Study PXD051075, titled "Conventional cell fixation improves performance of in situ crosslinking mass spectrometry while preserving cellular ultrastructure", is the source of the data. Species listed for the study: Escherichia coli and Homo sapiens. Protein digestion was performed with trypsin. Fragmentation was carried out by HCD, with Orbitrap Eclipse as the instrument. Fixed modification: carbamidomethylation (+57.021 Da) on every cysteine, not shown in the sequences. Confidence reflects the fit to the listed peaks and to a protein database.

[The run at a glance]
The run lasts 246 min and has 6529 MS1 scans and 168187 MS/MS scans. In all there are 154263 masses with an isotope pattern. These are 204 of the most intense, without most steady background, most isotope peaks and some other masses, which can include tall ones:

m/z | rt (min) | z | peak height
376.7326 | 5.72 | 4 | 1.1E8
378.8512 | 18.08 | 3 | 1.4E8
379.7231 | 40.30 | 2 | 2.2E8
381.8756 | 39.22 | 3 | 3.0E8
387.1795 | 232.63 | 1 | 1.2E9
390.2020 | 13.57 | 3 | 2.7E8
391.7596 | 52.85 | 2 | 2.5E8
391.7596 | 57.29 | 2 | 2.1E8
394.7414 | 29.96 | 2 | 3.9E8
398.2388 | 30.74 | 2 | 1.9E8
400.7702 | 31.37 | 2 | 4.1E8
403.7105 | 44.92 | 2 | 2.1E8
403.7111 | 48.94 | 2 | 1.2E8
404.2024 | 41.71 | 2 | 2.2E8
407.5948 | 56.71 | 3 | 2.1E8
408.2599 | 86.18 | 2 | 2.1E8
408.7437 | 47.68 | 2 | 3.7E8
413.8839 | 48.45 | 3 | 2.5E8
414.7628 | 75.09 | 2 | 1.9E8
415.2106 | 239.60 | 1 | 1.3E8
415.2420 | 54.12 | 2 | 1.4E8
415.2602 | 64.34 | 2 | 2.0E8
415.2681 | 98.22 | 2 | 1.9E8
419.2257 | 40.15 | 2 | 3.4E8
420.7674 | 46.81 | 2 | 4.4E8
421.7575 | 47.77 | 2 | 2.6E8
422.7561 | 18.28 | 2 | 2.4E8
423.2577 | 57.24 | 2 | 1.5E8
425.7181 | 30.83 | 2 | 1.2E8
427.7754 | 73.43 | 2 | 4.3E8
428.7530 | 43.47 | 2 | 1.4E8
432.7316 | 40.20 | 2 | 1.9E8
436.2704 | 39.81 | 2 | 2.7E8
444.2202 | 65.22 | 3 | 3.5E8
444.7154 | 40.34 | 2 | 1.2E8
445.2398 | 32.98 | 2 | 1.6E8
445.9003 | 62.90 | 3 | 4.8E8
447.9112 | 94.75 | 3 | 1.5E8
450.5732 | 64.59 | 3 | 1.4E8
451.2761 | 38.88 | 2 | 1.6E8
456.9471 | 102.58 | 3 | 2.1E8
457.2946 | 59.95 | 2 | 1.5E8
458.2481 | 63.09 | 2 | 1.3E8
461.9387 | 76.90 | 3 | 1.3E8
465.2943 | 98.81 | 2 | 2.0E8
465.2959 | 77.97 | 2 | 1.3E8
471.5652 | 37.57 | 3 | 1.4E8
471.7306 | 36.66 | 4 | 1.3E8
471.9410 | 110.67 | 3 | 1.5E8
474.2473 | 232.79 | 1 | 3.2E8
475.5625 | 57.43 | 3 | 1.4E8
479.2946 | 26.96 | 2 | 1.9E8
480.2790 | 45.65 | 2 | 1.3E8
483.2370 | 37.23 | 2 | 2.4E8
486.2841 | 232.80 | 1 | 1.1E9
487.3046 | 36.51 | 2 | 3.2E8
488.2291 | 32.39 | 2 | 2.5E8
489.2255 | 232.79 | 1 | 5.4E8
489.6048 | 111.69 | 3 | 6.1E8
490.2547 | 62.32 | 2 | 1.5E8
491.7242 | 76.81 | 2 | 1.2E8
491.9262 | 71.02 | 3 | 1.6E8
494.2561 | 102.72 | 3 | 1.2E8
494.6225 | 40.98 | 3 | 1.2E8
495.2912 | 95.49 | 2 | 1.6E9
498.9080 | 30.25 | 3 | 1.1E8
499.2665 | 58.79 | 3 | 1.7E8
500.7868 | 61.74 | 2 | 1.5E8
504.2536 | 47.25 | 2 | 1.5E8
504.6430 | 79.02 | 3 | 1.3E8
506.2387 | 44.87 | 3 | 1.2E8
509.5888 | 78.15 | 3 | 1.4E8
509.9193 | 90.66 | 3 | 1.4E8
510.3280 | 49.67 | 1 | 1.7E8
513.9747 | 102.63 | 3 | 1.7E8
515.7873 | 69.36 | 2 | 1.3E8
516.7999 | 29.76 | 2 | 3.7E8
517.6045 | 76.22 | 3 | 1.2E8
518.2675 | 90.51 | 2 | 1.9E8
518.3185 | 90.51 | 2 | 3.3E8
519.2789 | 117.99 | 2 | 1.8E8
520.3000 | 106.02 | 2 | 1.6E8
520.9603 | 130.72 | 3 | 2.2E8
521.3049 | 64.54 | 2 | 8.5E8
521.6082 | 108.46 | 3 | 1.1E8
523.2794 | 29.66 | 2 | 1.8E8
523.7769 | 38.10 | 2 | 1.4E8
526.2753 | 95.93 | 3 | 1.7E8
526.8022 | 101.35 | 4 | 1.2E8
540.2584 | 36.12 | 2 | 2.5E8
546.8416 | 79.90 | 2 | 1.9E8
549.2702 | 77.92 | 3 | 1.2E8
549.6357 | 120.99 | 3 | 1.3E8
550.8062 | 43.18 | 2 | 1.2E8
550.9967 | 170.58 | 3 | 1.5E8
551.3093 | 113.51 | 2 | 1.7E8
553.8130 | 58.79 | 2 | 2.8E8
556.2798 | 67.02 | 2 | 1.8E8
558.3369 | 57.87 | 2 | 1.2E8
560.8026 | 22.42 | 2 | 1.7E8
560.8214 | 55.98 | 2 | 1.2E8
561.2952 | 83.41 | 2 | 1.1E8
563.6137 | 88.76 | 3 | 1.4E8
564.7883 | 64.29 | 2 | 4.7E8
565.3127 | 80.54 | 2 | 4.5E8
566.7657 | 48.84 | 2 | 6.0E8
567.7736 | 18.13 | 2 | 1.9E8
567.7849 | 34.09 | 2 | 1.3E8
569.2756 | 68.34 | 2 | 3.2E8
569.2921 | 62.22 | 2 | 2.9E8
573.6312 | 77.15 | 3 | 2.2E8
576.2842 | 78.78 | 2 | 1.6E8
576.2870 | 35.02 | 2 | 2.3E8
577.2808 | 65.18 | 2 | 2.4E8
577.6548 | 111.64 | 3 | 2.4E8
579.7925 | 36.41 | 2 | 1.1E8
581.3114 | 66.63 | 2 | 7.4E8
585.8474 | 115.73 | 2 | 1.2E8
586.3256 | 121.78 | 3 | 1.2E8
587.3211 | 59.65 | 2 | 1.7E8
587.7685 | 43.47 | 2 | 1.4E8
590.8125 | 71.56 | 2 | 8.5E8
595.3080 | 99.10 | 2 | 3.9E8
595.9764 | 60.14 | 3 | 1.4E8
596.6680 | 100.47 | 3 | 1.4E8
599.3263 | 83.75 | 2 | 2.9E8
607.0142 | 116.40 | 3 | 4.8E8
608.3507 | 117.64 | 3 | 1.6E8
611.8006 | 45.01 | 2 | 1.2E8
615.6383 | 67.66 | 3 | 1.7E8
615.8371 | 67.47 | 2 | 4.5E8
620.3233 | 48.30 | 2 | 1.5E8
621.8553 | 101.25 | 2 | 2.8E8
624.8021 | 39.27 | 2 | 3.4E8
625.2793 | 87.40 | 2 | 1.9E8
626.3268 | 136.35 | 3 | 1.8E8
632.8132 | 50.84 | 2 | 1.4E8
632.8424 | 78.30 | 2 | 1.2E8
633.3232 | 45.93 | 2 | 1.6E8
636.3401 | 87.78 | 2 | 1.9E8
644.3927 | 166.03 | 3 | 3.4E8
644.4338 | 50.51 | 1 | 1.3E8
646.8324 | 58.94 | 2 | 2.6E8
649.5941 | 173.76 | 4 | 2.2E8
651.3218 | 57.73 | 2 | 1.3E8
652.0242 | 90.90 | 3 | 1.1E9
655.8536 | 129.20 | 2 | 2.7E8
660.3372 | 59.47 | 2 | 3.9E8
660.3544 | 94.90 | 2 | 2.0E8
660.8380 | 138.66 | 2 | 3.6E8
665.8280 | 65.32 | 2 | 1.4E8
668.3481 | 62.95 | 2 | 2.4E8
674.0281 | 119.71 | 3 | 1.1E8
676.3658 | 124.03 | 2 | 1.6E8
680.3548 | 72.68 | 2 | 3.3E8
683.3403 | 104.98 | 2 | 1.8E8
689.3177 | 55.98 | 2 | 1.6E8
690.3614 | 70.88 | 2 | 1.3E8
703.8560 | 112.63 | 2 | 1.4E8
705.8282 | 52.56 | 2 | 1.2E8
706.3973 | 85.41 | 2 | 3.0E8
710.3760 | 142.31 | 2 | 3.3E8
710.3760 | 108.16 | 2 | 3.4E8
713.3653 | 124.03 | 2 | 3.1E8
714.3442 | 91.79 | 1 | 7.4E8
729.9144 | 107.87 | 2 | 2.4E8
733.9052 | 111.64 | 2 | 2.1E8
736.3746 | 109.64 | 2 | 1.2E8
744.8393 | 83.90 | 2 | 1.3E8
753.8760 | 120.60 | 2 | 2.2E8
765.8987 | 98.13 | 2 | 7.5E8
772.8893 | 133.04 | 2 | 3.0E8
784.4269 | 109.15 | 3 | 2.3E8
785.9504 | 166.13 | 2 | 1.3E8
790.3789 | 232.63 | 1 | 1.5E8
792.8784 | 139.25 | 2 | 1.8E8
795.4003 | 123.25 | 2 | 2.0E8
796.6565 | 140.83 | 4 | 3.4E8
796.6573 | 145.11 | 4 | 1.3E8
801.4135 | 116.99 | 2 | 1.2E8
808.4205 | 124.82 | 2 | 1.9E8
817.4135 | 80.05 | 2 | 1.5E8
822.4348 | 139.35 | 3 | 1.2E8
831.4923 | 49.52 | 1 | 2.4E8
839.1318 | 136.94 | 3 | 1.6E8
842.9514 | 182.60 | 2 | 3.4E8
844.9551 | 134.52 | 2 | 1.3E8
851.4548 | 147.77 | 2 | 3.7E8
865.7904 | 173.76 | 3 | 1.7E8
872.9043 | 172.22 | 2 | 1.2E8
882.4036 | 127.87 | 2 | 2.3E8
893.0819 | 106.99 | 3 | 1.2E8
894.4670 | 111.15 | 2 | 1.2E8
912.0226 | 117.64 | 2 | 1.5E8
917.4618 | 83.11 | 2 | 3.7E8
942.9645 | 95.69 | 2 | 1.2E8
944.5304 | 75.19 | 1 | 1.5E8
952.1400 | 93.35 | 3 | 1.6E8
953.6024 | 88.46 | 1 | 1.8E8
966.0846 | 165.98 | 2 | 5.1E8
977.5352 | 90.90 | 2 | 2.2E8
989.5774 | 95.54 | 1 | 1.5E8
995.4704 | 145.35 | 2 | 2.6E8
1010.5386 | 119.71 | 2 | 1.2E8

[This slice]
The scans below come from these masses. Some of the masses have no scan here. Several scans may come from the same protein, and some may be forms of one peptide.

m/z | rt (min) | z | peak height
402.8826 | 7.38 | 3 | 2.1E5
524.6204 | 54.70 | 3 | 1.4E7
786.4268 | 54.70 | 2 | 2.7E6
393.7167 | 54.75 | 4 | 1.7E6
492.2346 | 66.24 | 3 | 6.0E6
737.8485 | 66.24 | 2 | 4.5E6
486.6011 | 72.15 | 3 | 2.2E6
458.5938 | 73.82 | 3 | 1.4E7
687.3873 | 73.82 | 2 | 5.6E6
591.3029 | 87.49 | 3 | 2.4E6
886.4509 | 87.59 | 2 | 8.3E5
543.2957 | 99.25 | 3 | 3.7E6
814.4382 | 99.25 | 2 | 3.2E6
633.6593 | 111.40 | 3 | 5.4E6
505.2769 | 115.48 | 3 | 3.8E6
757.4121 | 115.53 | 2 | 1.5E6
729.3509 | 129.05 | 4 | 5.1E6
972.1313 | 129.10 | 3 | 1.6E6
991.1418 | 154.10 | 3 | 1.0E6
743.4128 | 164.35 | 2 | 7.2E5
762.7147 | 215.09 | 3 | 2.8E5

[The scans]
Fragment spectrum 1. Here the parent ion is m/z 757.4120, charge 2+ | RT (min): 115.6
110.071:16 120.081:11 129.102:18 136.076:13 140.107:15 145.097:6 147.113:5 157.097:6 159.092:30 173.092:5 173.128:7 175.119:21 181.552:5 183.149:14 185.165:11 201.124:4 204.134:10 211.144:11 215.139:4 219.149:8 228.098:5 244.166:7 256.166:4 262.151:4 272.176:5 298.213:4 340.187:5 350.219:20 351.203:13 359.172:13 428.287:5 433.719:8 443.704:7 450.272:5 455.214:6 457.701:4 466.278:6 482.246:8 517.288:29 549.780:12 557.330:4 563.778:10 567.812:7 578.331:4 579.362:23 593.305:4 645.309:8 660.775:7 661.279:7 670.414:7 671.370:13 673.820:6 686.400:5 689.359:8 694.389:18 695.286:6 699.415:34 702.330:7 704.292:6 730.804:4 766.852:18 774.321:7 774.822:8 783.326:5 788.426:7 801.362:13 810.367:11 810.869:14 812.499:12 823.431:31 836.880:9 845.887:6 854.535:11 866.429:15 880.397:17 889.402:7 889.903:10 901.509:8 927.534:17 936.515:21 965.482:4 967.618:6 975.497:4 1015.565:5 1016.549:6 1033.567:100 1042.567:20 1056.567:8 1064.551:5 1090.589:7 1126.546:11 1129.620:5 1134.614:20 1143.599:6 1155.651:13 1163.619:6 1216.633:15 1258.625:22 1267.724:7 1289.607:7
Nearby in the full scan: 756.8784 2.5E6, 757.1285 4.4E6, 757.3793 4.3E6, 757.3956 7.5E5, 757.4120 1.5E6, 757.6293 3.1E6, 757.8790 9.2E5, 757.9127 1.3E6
Best candidate: TAWLDGK[Propionyl]HVVFGK (90%)
Assigned peaks:
  147.113 y1
  204.134 y2
  351.203 y3
  450.272 y4
  686.400 y6
  927.534 y8
  1042.567 y9
  1155.651 y10
  578.331 y10(2+)
  671.370 y11(2+)
  173.092 b2
  359.172 b3
  965.482 b8
  1064.551 b9
  1163.619 b10
  129.102 y1-H2O
  145.097 a2
  110.071 Imm-H
  120.081 Imm-F
  159.092 Imm-W

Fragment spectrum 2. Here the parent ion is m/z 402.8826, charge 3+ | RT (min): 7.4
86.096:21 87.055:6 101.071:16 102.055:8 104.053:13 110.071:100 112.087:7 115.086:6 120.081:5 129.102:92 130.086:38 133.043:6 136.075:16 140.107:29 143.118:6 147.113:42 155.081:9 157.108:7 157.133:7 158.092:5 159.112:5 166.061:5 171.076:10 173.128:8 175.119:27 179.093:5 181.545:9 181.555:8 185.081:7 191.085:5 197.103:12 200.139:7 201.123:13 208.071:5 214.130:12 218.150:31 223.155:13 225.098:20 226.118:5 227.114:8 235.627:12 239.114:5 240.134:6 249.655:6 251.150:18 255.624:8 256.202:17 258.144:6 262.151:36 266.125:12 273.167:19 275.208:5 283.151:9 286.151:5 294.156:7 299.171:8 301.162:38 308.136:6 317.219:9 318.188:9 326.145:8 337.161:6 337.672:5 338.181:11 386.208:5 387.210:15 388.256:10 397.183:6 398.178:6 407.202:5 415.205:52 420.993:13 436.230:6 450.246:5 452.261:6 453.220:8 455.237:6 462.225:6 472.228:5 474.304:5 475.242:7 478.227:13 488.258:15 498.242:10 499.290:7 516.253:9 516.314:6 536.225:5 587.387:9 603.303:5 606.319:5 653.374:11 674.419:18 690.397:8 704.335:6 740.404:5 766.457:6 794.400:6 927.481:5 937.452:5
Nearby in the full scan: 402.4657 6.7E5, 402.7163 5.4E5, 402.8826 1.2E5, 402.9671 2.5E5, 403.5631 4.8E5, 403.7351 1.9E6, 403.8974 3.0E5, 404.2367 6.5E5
Best candidate: K[Propionyl]VESTKTDSR (35%)
Assigned peaks:
  175.119 y1
  262.151 y2
  478.227 y4
  606.319 y5
  794.400 y7
  462.225 y8(2+)
  301.162 b5(2+)
  157.108 y1-H2O
  158.092 y1-NH3
  453.220 y8-H2O(2+)
  927.481 b8-H2O
  157.133 a1
  256.202 a2
  102.055 Imm-E
  112.087 Imm-R-NH3

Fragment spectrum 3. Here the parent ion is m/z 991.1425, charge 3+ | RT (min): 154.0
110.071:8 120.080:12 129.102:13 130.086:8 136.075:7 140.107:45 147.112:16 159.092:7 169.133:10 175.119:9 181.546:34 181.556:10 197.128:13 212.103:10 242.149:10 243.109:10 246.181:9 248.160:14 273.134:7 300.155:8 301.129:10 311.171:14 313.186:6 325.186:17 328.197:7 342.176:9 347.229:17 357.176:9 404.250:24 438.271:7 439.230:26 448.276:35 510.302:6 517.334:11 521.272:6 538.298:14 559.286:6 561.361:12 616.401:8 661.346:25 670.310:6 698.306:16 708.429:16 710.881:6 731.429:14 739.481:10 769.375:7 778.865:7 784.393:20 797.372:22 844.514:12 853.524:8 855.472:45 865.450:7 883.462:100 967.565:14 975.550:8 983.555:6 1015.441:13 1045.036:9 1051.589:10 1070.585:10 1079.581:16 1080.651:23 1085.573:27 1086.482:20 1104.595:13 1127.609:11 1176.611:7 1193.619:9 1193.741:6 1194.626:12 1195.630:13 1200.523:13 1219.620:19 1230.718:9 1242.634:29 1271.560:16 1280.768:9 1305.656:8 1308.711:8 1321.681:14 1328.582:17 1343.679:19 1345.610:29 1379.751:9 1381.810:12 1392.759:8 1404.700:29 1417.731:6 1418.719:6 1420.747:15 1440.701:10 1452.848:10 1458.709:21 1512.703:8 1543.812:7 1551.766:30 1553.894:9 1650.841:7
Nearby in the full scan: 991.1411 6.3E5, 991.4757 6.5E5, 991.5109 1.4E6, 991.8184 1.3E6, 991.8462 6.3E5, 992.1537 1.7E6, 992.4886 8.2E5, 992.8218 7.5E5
Best candidate: HYGPGWVSMANAGK[Propionyl]DTN[Deamidated]GSQFFITTVK selected as M+1 (90%)
Assigned peaks:
  147.112 y1
  246.181 y2
  347.229 y3
  448.276 y4
  561.361 y5
  708.429 y6
  983.555 y8
  1070.585 y9
  1127.609 y10
  1242.634 y11
  1343.679 y12
  1458.709 y13
  301.129 b2
  698.306 b6
  797.372 b7
  1015.441 b9
  1086.482 b10
  1200.523 b11
  1271.560 b12
  1328.582 b13
  1512.703 b14
  129.102 y1-H2O
  130.086 y1-NH3
  1440.701 y13-H2O
  273.134 a2
  670.310 a6
  769.375 a7
  212.103 GPG internal
  243.109 NAG internal
  313.186 AGK[Propionyl] internal
  357.176 GK[Propionyl]D internal
  110.071 Imm-H
  120.080 Imm-F
  136.075 Imm-Y
  159.092 Imm-W

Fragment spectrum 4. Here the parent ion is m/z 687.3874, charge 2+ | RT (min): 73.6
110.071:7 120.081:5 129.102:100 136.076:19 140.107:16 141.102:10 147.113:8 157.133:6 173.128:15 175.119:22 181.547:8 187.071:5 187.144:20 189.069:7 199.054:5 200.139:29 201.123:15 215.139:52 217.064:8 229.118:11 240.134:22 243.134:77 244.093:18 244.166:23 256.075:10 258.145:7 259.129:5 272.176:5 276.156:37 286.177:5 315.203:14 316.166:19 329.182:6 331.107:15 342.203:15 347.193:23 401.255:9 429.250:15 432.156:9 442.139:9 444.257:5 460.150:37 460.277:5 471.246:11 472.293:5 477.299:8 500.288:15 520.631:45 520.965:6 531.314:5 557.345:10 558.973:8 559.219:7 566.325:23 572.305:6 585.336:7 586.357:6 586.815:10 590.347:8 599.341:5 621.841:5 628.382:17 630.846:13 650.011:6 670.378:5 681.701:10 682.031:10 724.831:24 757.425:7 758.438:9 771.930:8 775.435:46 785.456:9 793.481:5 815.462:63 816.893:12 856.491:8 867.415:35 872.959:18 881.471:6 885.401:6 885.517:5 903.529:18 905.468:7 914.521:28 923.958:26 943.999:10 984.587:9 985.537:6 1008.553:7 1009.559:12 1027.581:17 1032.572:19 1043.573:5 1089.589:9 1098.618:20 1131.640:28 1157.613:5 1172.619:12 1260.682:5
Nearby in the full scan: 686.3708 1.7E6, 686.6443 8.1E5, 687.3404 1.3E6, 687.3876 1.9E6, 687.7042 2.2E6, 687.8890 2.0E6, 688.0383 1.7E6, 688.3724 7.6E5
Best candidate: IEVEKPFAIAKE (99%)
Assigned peaks:
  276.156 y2
  347.193 y3
  460.277 y4
  531.314 y5
  775.435 y7
  903.529 y8
  1032.572 y9
  1131.640 y10
  566.325 y10(2+)
  1260.682 y11
  630.846 y11(2+)
  243.134 b2
  342.203 b3
  471.246 b4
  599.341 b5
  1027.581 b9
  1098.618 b10
  258.145 y2-H2O
  259.129 y2-NH3
  329.182 y3-H2O
  757.425 y7-H2O
  885.517 y8-H2O
  621.841 y11-H2O(2+)
  215.139 a2
  316.166 PFA internal
  429.250 PFAI internal
  444.257 KPFA internal
  500.288 PFAIA internal
  628.382 PFAIAK internal
  120.081 Imm-F

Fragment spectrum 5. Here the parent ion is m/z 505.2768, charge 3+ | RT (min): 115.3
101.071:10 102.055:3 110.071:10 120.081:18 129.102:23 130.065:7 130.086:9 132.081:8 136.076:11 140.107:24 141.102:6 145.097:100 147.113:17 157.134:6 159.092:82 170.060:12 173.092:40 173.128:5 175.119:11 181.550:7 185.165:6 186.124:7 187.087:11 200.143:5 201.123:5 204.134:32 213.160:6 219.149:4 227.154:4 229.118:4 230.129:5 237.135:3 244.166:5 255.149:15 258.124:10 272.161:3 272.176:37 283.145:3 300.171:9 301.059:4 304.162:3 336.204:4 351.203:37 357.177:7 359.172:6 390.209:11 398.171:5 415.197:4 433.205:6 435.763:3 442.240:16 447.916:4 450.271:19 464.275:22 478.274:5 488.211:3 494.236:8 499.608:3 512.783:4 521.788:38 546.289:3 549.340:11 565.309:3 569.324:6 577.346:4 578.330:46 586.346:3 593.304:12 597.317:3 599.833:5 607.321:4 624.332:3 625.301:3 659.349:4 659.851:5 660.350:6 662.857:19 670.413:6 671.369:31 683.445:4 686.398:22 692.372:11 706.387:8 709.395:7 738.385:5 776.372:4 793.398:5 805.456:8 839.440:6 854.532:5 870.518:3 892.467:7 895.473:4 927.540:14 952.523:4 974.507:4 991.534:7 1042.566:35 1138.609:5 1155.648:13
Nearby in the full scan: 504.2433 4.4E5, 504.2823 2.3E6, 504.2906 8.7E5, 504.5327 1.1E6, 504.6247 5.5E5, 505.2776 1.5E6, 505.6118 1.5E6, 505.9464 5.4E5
The same neutral mass as scan 1, at another charge and at about the same time. The peaks in common include that scan's y3, y4, y6, y8, y9, y10, y10(2+) and y11(2+).
Best candidate: TAWLDGK[Propionyl]HVVFGK (90%)
Assigned peaks:
  147.113 y1
  204.134 y2
  351.203 y3
  450.271 y4
  549.340 y5
  686.398 y6
  870.518 y7
  435.763 y7(2+)
  927.540 y8
  464.275 y8(2+)
  1042.566 y9
  521.788 y9(2+)
  1155.648 y10
  578.330 y10(2+)
  671.369 y11(2+)
  447.916 y11(3+)
  173.092 b2
  359.172 b3
  129.102 y1-H2O
  130.086 y1-NH3
  186.124 y2-H2O
  512.783 y9-H2O(2+)
  569.324 y10-H2O(2+)
  662.857 y11-NH3(2+)
  145.097 a2
  201.123 LD-CO internal
  229.118 LD internal
  230.129 AW-CO internal
  237.135 HV internal
  258.124 AW internal
  272.176 WL-CO internal
  300.171 WL internal
  336.204 HVV internal
  357.177 DGK[Propionyl] internal
  415.197 WLD internal
  478.274 GK[Propionyl]HV internal
  494.236 DGK[Propionyl]H internal
  110.071 Imm-H
  120.081 Imm-F
  159.092 Imm-W

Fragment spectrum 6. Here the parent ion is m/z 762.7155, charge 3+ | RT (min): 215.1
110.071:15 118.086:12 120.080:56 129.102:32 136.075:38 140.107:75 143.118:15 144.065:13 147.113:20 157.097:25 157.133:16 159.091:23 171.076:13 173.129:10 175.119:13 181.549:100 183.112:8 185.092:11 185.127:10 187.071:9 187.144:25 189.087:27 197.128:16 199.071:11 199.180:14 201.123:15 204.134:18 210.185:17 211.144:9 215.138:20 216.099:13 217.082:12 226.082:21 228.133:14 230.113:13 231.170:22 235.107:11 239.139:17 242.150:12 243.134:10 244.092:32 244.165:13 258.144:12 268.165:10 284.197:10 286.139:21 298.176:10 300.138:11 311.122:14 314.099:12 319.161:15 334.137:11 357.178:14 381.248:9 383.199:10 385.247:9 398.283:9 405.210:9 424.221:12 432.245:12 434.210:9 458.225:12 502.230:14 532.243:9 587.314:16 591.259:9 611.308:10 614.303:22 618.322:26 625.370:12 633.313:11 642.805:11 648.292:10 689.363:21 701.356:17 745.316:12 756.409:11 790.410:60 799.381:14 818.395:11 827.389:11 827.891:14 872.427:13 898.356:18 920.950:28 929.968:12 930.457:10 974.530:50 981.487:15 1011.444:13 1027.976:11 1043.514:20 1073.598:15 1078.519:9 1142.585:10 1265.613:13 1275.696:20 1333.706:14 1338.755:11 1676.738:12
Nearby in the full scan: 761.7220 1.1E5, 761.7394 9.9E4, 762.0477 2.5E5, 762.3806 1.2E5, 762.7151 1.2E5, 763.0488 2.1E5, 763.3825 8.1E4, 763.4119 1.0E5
Best candidate: DTN[Deamidated]GSQFFITTVK[Propionyl]TAWLDGK (85%)
Assigned peaks:
  147.113 y1
  204.134 y2
  319.161 y3
  432.245 y4
  618.322 y5
  689.363 y6
  790.410 y7
  974.530 y8
  1073.598 y9
  1275.696 y11
  217.082 b2
  898.356 b8
  1011.444 b9
  129.102 y1-H2O
  199.071 b2-H2O
  314.099 b3-H2O
  189.087 a2
  286.139 LDG internal
  385.247 TVK[Propionyl] internal
  120.080 Imm-F
  159.091 Imm-W

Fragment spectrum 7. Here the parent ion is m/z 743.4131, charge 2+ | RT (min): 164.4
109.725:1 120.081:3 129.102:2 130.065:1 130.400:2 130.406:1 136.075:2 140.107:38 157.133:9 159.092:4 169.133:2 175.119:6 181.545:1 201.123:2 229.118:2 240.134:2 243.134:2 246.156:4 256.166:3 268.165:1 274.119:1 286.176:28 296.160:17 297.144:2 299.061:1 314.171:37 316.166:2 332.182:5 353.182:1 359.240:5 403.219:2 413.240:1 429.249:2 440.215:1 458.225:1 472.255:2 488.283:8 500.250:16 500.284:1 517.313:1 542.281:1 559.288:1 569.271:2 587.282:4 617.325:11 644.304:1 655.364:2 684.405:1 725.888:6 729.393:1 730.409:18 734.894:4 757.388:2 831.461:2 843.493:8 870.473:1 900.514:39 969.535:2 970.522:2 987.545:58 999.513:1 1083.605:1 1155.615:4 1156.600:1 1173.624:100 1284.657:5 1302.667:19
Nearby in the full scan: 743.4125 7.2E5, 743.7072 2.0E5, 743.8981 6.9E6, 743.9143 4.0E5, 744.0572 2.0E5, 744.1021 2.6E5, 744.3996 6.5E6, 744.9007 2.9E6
Best candidate: IEVEK[Propionyl]PFAIAK[Propionyl]E (40%)
Assigned peaks:
  332.182 y2
  403.219 y3
  831.461 y7
  243.134 b2
  655.364 b5
  970.522 b8
  1083.605 b9
  314.171 y2-H2O
  734.894 precursor-NH3(2+)
  120.081 Imm-F

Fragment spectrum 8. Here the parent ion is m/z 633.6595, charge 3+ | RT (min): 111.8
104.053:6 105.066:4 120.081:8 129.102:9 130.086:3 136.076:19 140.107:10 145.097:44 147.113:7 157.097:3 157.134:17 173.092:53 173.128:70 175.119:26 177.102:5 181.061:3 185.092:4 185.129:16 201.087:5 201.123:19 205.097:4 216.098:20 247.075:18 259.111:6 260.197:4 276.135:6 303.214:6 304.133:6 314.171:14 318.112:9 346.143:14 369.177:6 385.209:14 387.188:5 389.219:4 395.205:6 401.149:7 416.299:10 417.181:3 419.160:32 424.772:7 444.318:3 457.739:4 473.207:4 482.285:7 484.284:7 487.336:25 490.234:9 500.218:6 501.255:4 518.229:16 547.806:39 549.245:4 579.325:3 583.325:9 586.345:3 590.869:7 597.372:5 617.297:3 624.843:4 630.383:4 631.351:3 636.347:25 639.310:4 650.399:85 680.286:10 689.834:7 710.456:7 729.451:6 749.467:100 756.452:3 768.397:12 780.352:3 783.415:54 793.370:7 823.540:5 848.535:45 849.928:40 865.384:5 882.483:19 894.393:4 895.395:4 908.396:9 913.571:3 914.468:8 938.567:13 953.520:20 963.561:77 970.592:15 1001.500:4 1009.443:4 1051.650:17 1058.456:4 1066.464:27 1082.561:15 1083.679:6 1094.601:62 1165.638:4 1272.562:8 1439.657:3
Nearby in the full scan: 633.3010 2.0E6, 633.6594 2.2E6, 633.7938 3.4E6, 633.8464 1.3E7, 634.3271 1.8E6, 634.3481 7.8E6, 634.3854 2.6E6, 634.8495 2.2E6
Best candidate: SIYGERFPDENFK[Propionyl]LK (40%)
Assigned peaks:
  147.113 y1
  260.197 y2
  444.318 y3
  768.397 y12(2+)
  849.928 y13(2+)
  201.123 b2
  129.102 y1-H2O
  130.086 y1-NH3
  173.128 a2
  120.081 Imm-F
  136.076 Imm-Y

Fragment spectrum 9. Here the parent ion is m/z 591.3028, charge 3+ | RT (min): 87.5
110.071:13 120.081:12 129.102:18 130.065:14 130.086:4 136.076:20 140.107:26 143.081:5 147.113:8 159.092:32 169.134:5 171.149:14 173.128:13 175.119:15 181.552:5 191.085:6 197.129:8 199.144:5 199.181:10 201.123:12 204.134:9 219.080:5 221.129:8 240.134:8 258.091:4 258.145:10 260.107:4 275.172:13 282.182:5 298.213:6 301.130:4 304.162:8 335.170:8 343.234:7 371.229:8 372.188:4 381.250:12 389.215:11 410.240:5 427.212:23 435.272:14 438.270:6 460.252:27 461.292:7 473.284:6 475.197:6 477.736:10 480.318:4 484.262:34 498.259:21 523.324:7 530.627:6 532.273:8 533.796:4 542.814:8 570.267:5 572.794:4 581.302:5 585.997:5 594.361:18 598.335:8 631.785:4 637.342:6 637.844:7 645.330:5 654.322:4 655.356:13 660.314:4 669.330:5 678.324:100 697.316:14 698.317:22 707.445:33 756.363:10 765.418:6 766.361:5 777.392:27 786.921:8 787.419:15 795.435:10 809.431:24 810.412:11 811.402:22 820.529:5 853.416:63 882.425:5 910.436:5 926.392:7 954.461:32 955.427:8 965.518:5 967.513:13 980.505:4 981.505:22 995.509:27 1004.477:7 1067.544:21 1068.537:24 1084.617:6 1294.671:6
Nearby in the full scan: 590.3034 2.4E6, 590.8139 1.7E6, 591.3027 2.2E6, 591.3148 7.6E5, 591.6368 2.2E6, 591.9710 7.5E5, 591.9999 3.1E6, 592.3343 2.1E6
Best candidate: LK[Propionyl]HYGPGWVSMANAGK (90%)
Assigned peaks:
  147.113 y1
  204.134 y2
  275.172 y3
  389.215 y4
  460.252 y5
  678.324 y7
  777.392 y8
  298.213 b2
  435.272 b3
  598.335 b4
  655.356 b5
  809.431 b7
  995.509 b8
  498.259 b8(2+)
  129.102 y1-H2O
  130.086 y1-NH3
  258.145 y3-NH3
  372.188 y4-NH3
  660.314 y7-H2O
  637.342 b5-H2O
  967.513 a8
  110.071 Imm-H
  136.076 Imm-Y
  159.092 Imm-W

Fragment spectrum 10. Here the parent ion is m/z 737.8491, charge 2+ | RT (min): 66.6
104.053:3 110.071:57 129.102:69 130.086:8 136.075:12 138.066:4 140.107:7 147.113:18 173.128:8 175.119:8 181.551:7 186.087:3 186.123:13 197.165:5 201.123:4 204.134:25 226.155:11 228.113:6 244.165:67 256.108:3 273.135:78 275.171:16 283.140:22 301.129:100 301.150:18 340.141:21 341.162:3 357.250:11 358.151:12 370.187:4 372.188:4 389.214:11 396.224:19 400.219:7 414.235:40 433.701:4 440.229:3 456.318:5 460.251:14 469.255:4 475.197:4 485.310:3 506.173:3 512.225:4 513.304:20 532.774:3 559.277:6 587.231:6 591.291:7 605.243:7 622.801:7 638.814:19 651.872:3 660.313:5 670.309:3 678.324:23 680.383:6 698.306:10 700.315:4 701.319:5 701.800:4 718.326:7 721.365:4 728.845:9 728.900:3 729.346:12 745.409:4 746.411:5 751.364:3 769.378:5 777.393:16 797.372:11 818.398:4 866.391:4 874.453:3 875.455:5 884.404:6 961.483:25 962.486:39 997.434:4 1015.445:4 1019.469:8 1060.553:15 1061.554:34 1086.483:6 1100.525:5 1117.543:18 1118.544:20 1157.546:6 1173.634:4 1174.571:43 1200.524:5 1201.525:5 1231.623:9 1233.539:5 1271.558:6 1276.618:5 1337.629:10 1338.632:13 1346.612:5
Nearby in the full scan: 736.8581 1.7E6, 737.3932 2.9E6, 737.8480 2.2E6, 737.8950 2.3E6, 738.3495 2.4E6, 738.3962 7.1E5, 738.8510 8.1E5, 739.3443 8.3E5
Compared with scan 9, the neutral mass is about 297.20 Da lighter. The peaks in common include that scan's y1, y2, y3, y4, y5, y7 and y8. Shifted by that mass: scan 9's b4 to 301.129 (b2 here), b5 to 358.151 (b3 here), b7 to 512.225 (b5 here), b8 to 698.306 (b6 here).
Best candidate: HYGPGWVSMANAGK (99%)
Assigned peaks:
  147.113 y1
  204.134 y2
  275.171 y3
  389.214 y4
  460.251 y5
  591.291 y6
  678.324 y7
  777.393 y8
  1117.543 y11
  559.277 y11(2+)
  1174.571 y12
  1337.629 y13
  301.129 b2
  358.151 b3
  512.225 b5
  698.306 b6
  797.372 b7
  884.404 b8
  1015.445 b9
  1086.483 b10
  1200.524 b11
  1271.558 b12
  129.102 y1-H2O
  130.086 y1-NH3
  186.123 y2-H2O
  372.188 y4-NH3
  660.313 y7-H2O
  1100.525 y11-NH3
  1157.546 y12-NH3
  340.141 b3-H2O
  866.391 b8-H2O
  433.701 b8-H2O(2+)
  997.434 b9-H2O
  273.135 a2
  670.309 a6
  769.378 a7
  728.845 precursor-H2O(2+)
  186.087 AN internal
  341.162 PGW internal
  440.229 PGWV internal
  104.053 Imm-M
  110.071 Imm-H
  136.075 Imm-Y
  729.346 precursor-H2O(2+) M+1
  1118.544 y11 M+1
  1201.525 b11 M+1
  1338.632 y13 M+1
Looks chimeric with: DGKLVSESSDVLPK (2+, m/z 737.39): y2 244.165, b3 301.150, y3 357.250, b4 414.235, y4 456.318, b5 513.304, y7 745.409, y8 874.453, y9 961.483, y10 1060.553, y11 1173.634

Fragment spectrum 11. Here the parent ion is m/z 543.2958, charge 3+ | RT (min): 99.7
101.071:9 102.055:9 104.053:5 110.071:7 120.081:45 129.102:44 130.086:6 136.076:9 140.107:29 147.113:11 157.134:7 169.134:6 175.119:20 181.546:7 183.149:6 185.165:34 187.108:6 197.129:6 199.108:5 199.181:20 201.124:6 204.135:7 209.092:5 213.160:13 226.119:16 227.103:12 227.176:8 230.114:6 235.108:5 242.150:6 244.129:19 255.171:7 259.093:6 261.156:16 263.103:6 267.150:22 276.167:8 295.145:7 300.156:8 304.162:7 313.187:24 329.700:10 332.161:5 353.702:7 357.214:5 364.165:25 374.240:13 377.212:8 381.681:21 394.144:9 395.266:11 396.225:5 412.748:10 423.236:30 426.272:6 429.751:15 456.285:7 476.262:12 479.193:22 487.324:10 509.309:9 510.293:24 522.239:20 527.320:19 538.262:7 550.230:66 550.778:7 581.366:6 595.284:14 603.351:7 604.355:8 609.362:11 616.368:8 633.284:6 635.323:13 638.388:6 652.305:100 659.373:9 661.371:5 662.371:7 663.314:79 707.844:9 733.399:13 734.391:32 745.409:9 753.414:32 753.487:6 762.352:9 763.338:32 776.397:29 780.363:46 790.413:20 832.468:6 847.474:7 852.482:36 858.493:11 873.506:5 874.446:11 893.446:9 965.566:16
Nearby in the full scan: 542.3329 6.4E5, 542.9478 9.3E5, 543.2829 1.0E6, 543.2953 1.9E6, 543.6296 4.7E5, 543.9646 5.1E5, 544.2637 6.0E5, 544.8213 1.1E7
Best candidate: DKPLK[Propionyl]DVIIADCGK (85%)
Assigned peaks:
  147.113 y1
  204.135 y2
  364.165 y3
  479.193 y4
  550.230 y5
  663.314 y6
  332.161 y6(2+)
  776.397 y7
  244.129 b2
  638.388 b5
  753.414 b6
  377.212 b6(2+)
  852.482 b7
  965.566 b8
  129.102 y1-H2O
  130.086 y1-NH3
  187.108 y2-NH3
  226.119 b2-H2O
  227.103 b2-NH3
  313.187 a3
  300.156 IAD internal
  395.266 PLK[Propionyl] internal
  510.293 PLK[Propionyl]D internal
  609.362 PLK[Propionyl]DV internal

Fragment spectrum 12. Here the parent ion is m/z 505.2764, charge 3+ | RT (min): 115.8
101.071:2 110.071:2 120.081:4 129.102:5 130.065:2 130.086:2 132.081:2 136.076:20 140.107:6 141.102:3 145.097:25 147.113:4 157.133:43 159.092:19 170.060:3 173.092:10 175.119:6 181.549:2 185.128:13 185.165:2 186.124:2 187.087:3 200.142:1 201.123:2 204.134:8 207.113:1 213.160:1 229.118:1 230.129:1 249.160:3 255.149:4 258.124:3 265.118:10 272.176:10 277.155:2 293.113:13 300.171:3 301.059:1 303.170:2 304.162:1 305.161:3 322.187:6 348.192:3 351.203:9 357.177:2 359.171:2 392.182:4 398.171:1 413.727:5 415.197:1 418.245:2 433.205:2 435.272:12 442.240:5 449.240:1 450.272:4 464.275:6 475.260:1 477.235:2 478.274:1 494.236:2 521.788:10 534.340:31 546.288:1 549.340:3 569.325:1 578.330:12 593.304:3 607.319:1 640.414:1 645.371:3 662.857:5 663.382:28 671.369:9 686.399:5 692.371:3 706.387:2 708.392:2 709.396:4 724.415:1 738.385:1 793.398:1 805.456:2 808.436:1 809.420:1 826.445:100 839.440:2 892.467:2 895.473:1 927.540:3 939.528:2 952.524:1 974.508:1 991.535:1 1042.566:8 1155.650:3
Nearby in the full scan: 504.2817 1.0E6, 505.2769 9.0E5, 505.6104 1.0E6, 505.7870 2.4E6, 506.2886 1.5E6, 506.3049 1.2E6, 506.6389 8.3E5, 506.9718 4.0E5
Same precursor as scan 5. Recurring here: scan 5's y6, y8, y8(2+), y9, y9(2+), y10, y10(2+) and y11(2+).
Best candidate: TAWLDGK[Propionyl]HVVFGK (90%)
Assigned peaks:
  147.113 y1
  204.134 y2
  351.203 y3
  450.272 y4
  549.340 y5
  686.399 y6
  927.540 y8
  464.275 y8(2+)
  1042.566 y9
  521.788 y9(2+)
  1155.650 y10
  578.330 y10(2+)
  671.369 y11(2+)
  173.092 b2
  359.171 b3
  129.102 y1-H2O
  130.086 y1-NH3
  186.124 y2-H2O
  569.325 y10-H2O(2+)
  662.857 y11-NH3(2+)
  145.097 a2
  357.177 DGK[Propionyl] internal
  415.197 WLD internal
  478.274 GK[Propionyl]HV internal
  494.236 DGK[Propionyl]H internal
  110.071 Imm-H
  120.081 Imm-F
  159.092 Imm-W

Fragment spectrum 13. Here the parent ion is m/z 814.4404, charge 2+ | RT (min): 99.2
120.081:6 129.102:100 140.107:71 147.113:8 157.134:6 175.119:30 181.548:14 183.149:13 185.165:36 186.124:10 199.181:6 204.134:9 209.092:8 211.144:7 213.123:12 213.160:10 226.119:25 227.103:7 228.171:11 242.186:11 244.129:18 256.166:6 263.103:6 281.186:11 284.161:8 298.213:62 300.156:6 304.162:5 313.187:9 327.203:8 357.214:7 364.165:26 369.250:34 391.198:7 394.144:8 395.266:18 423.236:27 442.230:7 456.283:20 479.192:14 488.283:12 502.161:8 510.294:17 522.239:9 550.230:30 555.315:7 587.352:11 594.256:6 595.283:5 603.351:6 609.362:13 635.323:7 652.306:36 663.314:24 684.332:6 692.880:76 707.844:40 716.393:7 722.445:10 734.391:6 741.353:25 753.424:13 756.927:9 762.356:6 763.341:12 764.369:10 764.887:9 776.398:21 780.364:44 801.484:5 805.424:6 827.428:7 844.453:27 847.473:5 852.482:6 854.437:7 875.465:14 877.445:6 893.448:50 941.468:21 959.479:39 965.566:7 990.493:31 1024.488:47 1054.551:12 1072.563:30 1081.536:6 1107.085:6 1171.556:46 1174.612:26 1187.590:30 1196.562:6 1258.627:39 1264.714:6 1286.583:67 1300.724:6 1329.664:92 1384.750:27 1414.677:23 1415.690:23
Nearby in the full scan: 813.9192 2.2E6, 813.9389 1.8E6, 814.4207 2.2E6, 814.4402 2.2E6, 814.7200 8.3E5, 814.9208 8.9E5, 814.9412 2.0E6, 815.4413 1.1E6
Same neutral mass as scan 11, at another charge and at about the same time. Recurring here: scan 11's b8, y1, y2, y3, y4, y5, y6 and y7.
Best candidate: DKPLK[Propionyl]DVIIADCGK (85%)
Assigned peaks:
  147.113 y1
  204.134 y2
  364.165 y3
  479.192 y4
  550.230 y5
  663.314 y6
  776.398 y7
  875.465 y8
  990.493 y9
  1174.612 y10
  1384.750 y12
  692.880 y12(2+)
  756.927 y13(2+)
  244.129 b2
  852.482 b7
  965.566 b8
  1264.714 b11
  129.102 y1-H2O
  186.124 y2-H2O
  226.119 b2-H2O
  227.103 b2-NH3
  313.187 a3
  298.213 IIA internal
  300.156 IAD internal
  395.266 PLK[Propionyl] internal
  510.294 PLK[Propionyl]D internal
  609.362 PLK[Propionyl]DV internal
  722.445 PLK[Propionyl]DVI internal

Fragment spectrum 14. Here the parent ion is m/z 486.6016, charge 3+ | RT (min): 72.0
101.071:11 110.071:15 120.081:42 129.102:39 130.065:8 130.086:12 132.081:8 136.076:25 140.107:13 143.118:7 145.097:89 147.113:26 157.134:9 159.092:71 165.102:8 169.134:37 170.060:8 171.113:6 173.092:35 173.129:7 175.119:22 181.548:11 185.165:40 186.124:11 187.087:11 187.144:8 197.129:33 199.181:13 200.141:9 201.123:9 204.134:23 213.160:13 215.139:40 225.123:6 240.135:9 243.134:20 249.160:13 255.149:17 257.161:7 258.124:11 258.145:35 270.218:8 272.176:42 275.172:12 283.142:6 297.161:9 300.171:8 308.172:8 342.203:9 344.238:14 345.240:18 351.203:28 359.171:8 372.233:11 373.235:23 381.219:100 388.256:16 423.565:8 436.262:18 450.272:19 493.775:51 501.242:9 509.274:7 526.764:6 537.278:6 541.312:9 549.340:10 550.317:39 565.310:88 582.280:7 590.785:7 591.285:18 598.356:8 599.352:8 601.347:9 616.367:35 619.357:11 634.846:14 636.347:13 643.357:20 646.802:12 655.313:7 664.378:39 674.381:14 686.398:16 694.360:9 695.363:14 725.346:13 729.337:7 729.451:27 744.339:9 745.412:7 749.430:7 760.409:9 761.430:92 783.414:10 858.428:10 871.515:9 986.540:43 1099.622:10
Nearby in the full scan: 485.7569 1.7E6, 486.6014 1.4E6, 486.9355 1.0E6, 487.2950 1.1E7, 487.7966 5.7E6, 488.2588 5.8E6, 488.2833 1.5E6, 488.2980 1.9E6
Against scan 12, this peptide measures about 56.02 Da lighter. Recurring here: scan 12's b2, b3, y1, y2, y3, y4, y5 and y6. Moved by the same mass, divided by the ion's charge: scan 12's y8 to 871.515, y8(2+) to 436.262, y9 to 986.540, y9(2+) to 493.775, y10 to 1099.622.
Best candidate: TAWLDGKHVVFGK (99%)
Assigned peaks:
  147.113 y1
  204.134 y2
  351.203 y3
  450.272 y4
  549.340 y5
  275.172 y5(2+)
  686.398 y6
  871.515 y8
  436.262 y8(2+)
  986.540 y9
  493.775 y9(2+)
  1099.622 y10
  550.317 y10(2+)
  643.357 y11(2+)
  173.092 b2
  359.171 b3
  129.102 y1-H2O
  130.086 y1-NH3
  186.124 y2-H2O
  541.312 y10-H2O(2+)
  634.846 y11-NH3(2+)
  145.097 a2
  110.071 Imm-H
  120.081 Imm-F
  159.092 Imm-W

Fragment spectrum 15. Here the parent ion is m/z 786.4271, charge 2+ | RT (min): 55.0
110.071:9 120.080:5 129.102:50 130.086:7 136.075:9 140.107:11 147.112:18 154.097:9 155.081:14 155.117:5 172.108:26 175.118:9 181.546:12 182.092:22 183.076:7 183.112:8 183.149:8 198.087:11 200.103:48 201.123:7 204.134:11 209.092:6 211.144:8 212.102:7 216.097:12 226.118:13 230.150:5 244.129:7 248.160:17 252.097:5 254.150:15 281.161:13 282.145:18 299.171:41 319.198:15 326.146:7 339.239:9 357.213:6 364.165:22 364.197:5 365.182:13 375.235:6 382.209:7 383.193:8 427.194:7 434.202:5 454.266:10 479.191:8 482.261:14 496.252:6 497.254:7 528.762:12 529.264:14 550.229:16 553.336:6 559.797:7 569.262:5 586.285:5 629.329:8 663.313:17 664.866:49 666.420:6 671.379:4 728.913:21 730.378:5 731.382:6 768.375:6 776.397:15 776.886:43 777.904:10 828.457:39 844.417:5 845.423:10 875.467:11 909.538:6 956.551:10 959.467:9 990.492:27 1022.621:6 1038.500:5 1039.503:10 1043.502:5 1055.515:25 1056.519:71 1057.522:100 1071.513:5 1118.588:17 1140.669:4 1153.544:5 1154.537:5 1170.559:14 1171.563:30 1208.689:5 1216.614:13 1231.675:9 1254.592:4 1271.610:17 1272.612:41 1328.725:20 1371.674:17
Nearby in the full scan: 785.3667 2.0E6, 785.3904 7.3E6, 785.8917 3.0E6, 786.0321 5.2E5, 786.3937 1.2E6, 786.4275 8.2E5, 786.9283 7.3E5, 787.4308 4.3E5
Relative to scan 11, this peptide measures about 56.03 Da lighter. Shared peaks include that scan's b2, y1, y2, y3, y4, y5, y6 and y7. Shifted by that mass: that scan's b8 to 909.538.
Best candidate: DKPLKDVIIADCGK (99%)
Assigned peaks:
  147.112 y1
  204.134 y2
  364.165 y3
  479.191 y4
  550.229 y5
  663.313 y6
  776.397 y7
  875.467 y8
  990.492 y9
  1118.588 y10
  559.797 y10(2+)
  1231.675 y11
  1328.725 y12
  664.866 y12(2+)
  728.913 y13(2+)
  244.129 b2
  454.266 b4
  909.538 b8
  1022.621 b9
  1208.689 b11
  129.102 y1-H2O
  130.086 y1-NH3
  226.118 b2-H2O
  339.239 KPL internal
  357.213 LKD internal
  553.336 PLKDV internal
  666.420 PLKDVI internal

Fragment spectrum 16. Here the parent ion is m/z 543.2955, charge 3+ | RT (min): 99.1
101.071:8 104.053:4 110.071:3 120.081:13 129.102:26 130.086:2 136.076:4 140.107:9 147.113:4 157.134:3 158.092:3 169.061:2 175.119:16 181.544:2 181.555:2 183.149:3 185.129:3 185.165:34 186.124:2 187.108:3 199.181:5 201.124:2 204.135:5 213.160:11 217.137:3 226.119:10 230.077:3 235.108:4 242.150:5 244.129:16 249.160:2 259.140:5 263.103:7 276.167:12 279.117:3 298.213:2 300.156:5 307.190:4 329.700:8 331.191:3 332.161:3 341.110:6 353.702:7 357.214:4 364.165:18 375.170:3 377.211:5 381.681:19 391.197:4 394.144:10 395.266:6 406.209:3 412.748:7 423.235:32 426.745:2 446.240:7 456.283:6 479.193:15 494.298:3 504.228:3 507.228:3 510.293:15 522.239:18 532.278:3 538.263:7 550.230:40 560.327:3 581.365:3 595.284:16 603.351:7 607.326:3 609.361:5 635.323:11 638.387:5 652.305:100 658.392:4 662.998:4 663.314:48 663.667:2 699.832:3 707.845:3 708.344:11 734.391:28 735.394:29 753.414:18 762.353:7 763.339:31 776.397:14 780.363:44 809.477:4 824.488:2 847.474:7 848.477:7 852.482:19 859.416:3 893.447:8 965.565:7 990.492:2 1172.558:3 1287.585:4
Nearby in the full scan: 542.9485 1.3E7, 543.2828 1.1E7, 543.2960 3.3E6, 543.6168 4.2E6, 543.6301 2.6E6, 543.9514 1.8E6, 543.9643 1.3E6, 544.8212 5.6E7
Same precursor as scan 11. The peaks in common include that scan's y1, y2, y3, y4, y5, y6, y6(2+) and y7.
Best candidate: DKPLK[Propionyl]DVIIADCGK (75%) / DK[Propionyl]PLKDVIIADCGK (10%)
Assigned peaks, assuming the first:
  147.113 y1
  204.135 y2
  364.165 y3
  479.193 y4
  550.230 y5
  663.314 y6
  332.161 y6(2+)
  776.397 y7
  990.492 y9
  244.129 b2
  638.387 b5
  753.414 b6
  377.211 b6(2+)
  852.482 b7
  426.745 b7(2+)
  965.565 b8
  129.102 y1-H2O
  130.086 y1-NH3
  186.124 y2-H2O
  187.108 y2-NH3
  226.119 b2-H2O
  824.488 a7
  298.213 IIA internal
  300.156 IAD internal
  395.266 PLK[Propionyl] internal
  510.293 PLK[Propionyl]D internal
  609.361 PLK[Propionyl]DV internal

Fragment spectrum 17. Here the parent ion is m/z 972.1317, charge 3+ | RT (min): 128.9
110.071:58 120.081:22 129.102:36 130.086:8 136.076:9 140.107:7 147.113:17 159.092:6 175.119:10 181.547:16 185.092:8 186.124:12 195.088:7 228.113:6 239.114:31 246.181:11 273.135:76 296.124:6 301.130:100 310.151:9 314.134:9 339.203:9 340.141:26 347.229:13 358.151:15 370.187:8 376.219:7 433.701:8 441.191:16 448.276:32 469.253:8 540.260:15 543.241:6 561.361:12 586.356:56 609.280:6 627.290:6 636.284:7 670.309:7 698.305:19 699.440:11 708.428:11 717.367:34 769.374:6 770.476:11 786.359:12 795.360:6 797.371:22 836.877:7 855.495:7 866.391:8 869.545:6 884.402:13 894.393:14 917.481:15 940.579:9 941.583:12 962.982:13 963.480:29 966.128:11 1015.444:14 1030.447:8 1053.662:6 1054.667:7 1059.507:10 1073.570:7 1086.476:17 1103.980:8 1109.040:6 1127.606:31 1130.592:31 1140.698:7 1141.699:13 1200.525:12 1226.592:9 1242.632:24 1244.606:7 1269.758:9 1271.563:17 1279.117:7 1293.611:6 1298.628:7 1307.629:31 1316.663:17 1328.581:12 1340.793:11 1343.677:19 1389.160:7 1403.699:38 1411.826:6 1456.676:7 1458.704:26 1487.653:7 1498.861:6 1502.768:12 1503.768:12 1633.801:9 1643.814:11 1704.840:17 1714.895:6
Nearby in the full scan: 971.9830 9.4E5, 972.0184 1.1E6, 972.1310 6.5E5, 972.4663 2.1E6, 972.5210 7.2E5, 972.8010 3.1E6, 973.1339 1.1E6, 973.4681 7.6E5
Relative to scan 10, the neutral mass is about 1439.69 Da heavier. Recurring here: scan 10's b6, b7, b8, b9, b10, b11, b12 and y1. Shifted by that mass, divided by the ion's charge: that scan's y2 to 1643.814 (y15 here), y11(2+) to 1279.117 (y24(2+) here).
Best candidate: HYGPGWVSMANAGKDTN[Deamidated]GSQFFITTVK (99%)
Assigned peaks:
  147.113 y1
  246.181 y2
  347.229 y3
  448.276 y4
  561.361 y5
  708.428 y6
  855.495 y7
  1127.606 y10
  1242.632 y11
  1343.677 y12
  1458.704 y13
  1643.814 y15
  1059.507 y20(2+)
  1109.040 y21(2+)
  1279.117 y24(2+)
  1307.629 y25(2+)
  1389.160 y26(2+)
  301.130 b2
  358.151 b3
  698.305 b6
  797.371 b7
  884.402 b8
  1015.444 b9
  1086.476 b10
  1200.525 b11
  1271.563 b12
  636.284 b12(2+)
  1328.581 b13
  1456.676 b14
  786.359 b15(2+)
  836.877 b16(2+)
  894.393 b17(2+)
  1030.447 b20(2+)
  1103.980 b21(2+)
  129.102 y1-H2O
  130.086 y1-NH3
  1298.628 y25-H2O(2+)
  340.141 b3-H2O
  866.391 b8-H2O
  433.701 b8-H2O(2+)
  273.135 a2
  670.309 a6
  769.374 a7
  966.128 precursor-H2O(3+)
  186.124 GK internal
  110.071 Imm-H
  120.081 Imm-F
  136.076 Imm-Y
  159.092 Imm-W

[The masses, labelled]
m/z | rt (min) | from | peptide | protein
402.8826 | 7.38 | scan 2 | K[Propionyl]VESTKTDSR (only a guess) | PPIB, if the peptide is right
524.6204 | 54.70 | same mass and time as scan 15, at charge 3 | DKPLKDVIIADCGK | PPIB
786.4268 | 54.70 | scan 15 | DKPLKDVIIADCGK | PPIB
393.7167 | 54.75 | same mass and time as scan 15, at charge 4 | DKPLKDVIIADCGK | PPIB
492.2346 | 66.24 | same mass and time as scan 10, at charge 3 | HYGPGWVSMANAGK | PPIB
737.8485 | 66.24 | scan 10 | HYGPGWVSMANAGK | PPIB
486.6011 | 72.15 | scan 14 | TAWLDGKHVVFGK | PPIB
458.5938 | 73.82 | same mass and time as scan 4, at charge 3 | IEVEKPFAIAKE | PPIB
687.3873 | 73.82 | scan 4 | IEVEKPFAIAKE | PPIB
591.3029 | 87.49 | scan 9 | LK[Propionyl]HYGPGWVSMANAGK | PPIB
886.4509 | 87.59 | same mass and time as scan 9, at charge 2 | LK[Propionyl]HYGPGWVSMANAGK | PPIB
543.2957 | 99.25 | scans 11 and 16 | DKPLK[Propionyl]DVIIADCGK | PPIB
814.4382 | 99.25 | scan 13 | DKPLK[Propionyl]DVIIADCGK | PPIB
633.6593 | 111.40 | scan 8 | SIYGERFPDENFK[Propionyl]LK (only a guess) | PPIB, if the peptide is right
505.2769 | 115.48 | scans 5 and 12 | TAWLDGK[Propionyl]HVVFGK | PPIB
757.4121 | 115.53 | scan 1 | TAWLDGK[Propionyl]HVVFGK | PPIB
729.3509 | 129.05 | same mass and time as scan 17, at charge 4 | HYGPGWVSMANAGKDTN[Deamidated]GSQFFITTVK | PPIB
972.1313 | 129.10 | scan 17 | HYGPGWVSMANAGKDTN[Deamidated]GSQFFITTVK | PPIB
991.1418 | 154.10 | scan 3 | HYGPGWVSMANAGK[Propionyl]DTN[Deamidated]GSQFFITTVK selected as M+1 | PPIB
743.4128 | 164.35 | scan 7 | IEVEK[Propionyl]PFAIAK[Propionyl]E (only a guess) | PPIB, if the peptide is right
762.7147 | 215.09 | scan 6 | DTN[Deamidated]GSQFFITTVK[Propionyl]TAWLDGK | PPIB

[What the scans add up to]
- Scans 1, 3, 4, 5, 6, 9, 10, 11, 12, 13, 14, 15, 16 and 17: 7 peptides of Peptidyl-prolyl cis-trans isomerase B (PPIB, P23284). These scans cover residues 130-171 and 191-216 of its 216 residues. Scans 2, 7 and 8 may belong here too.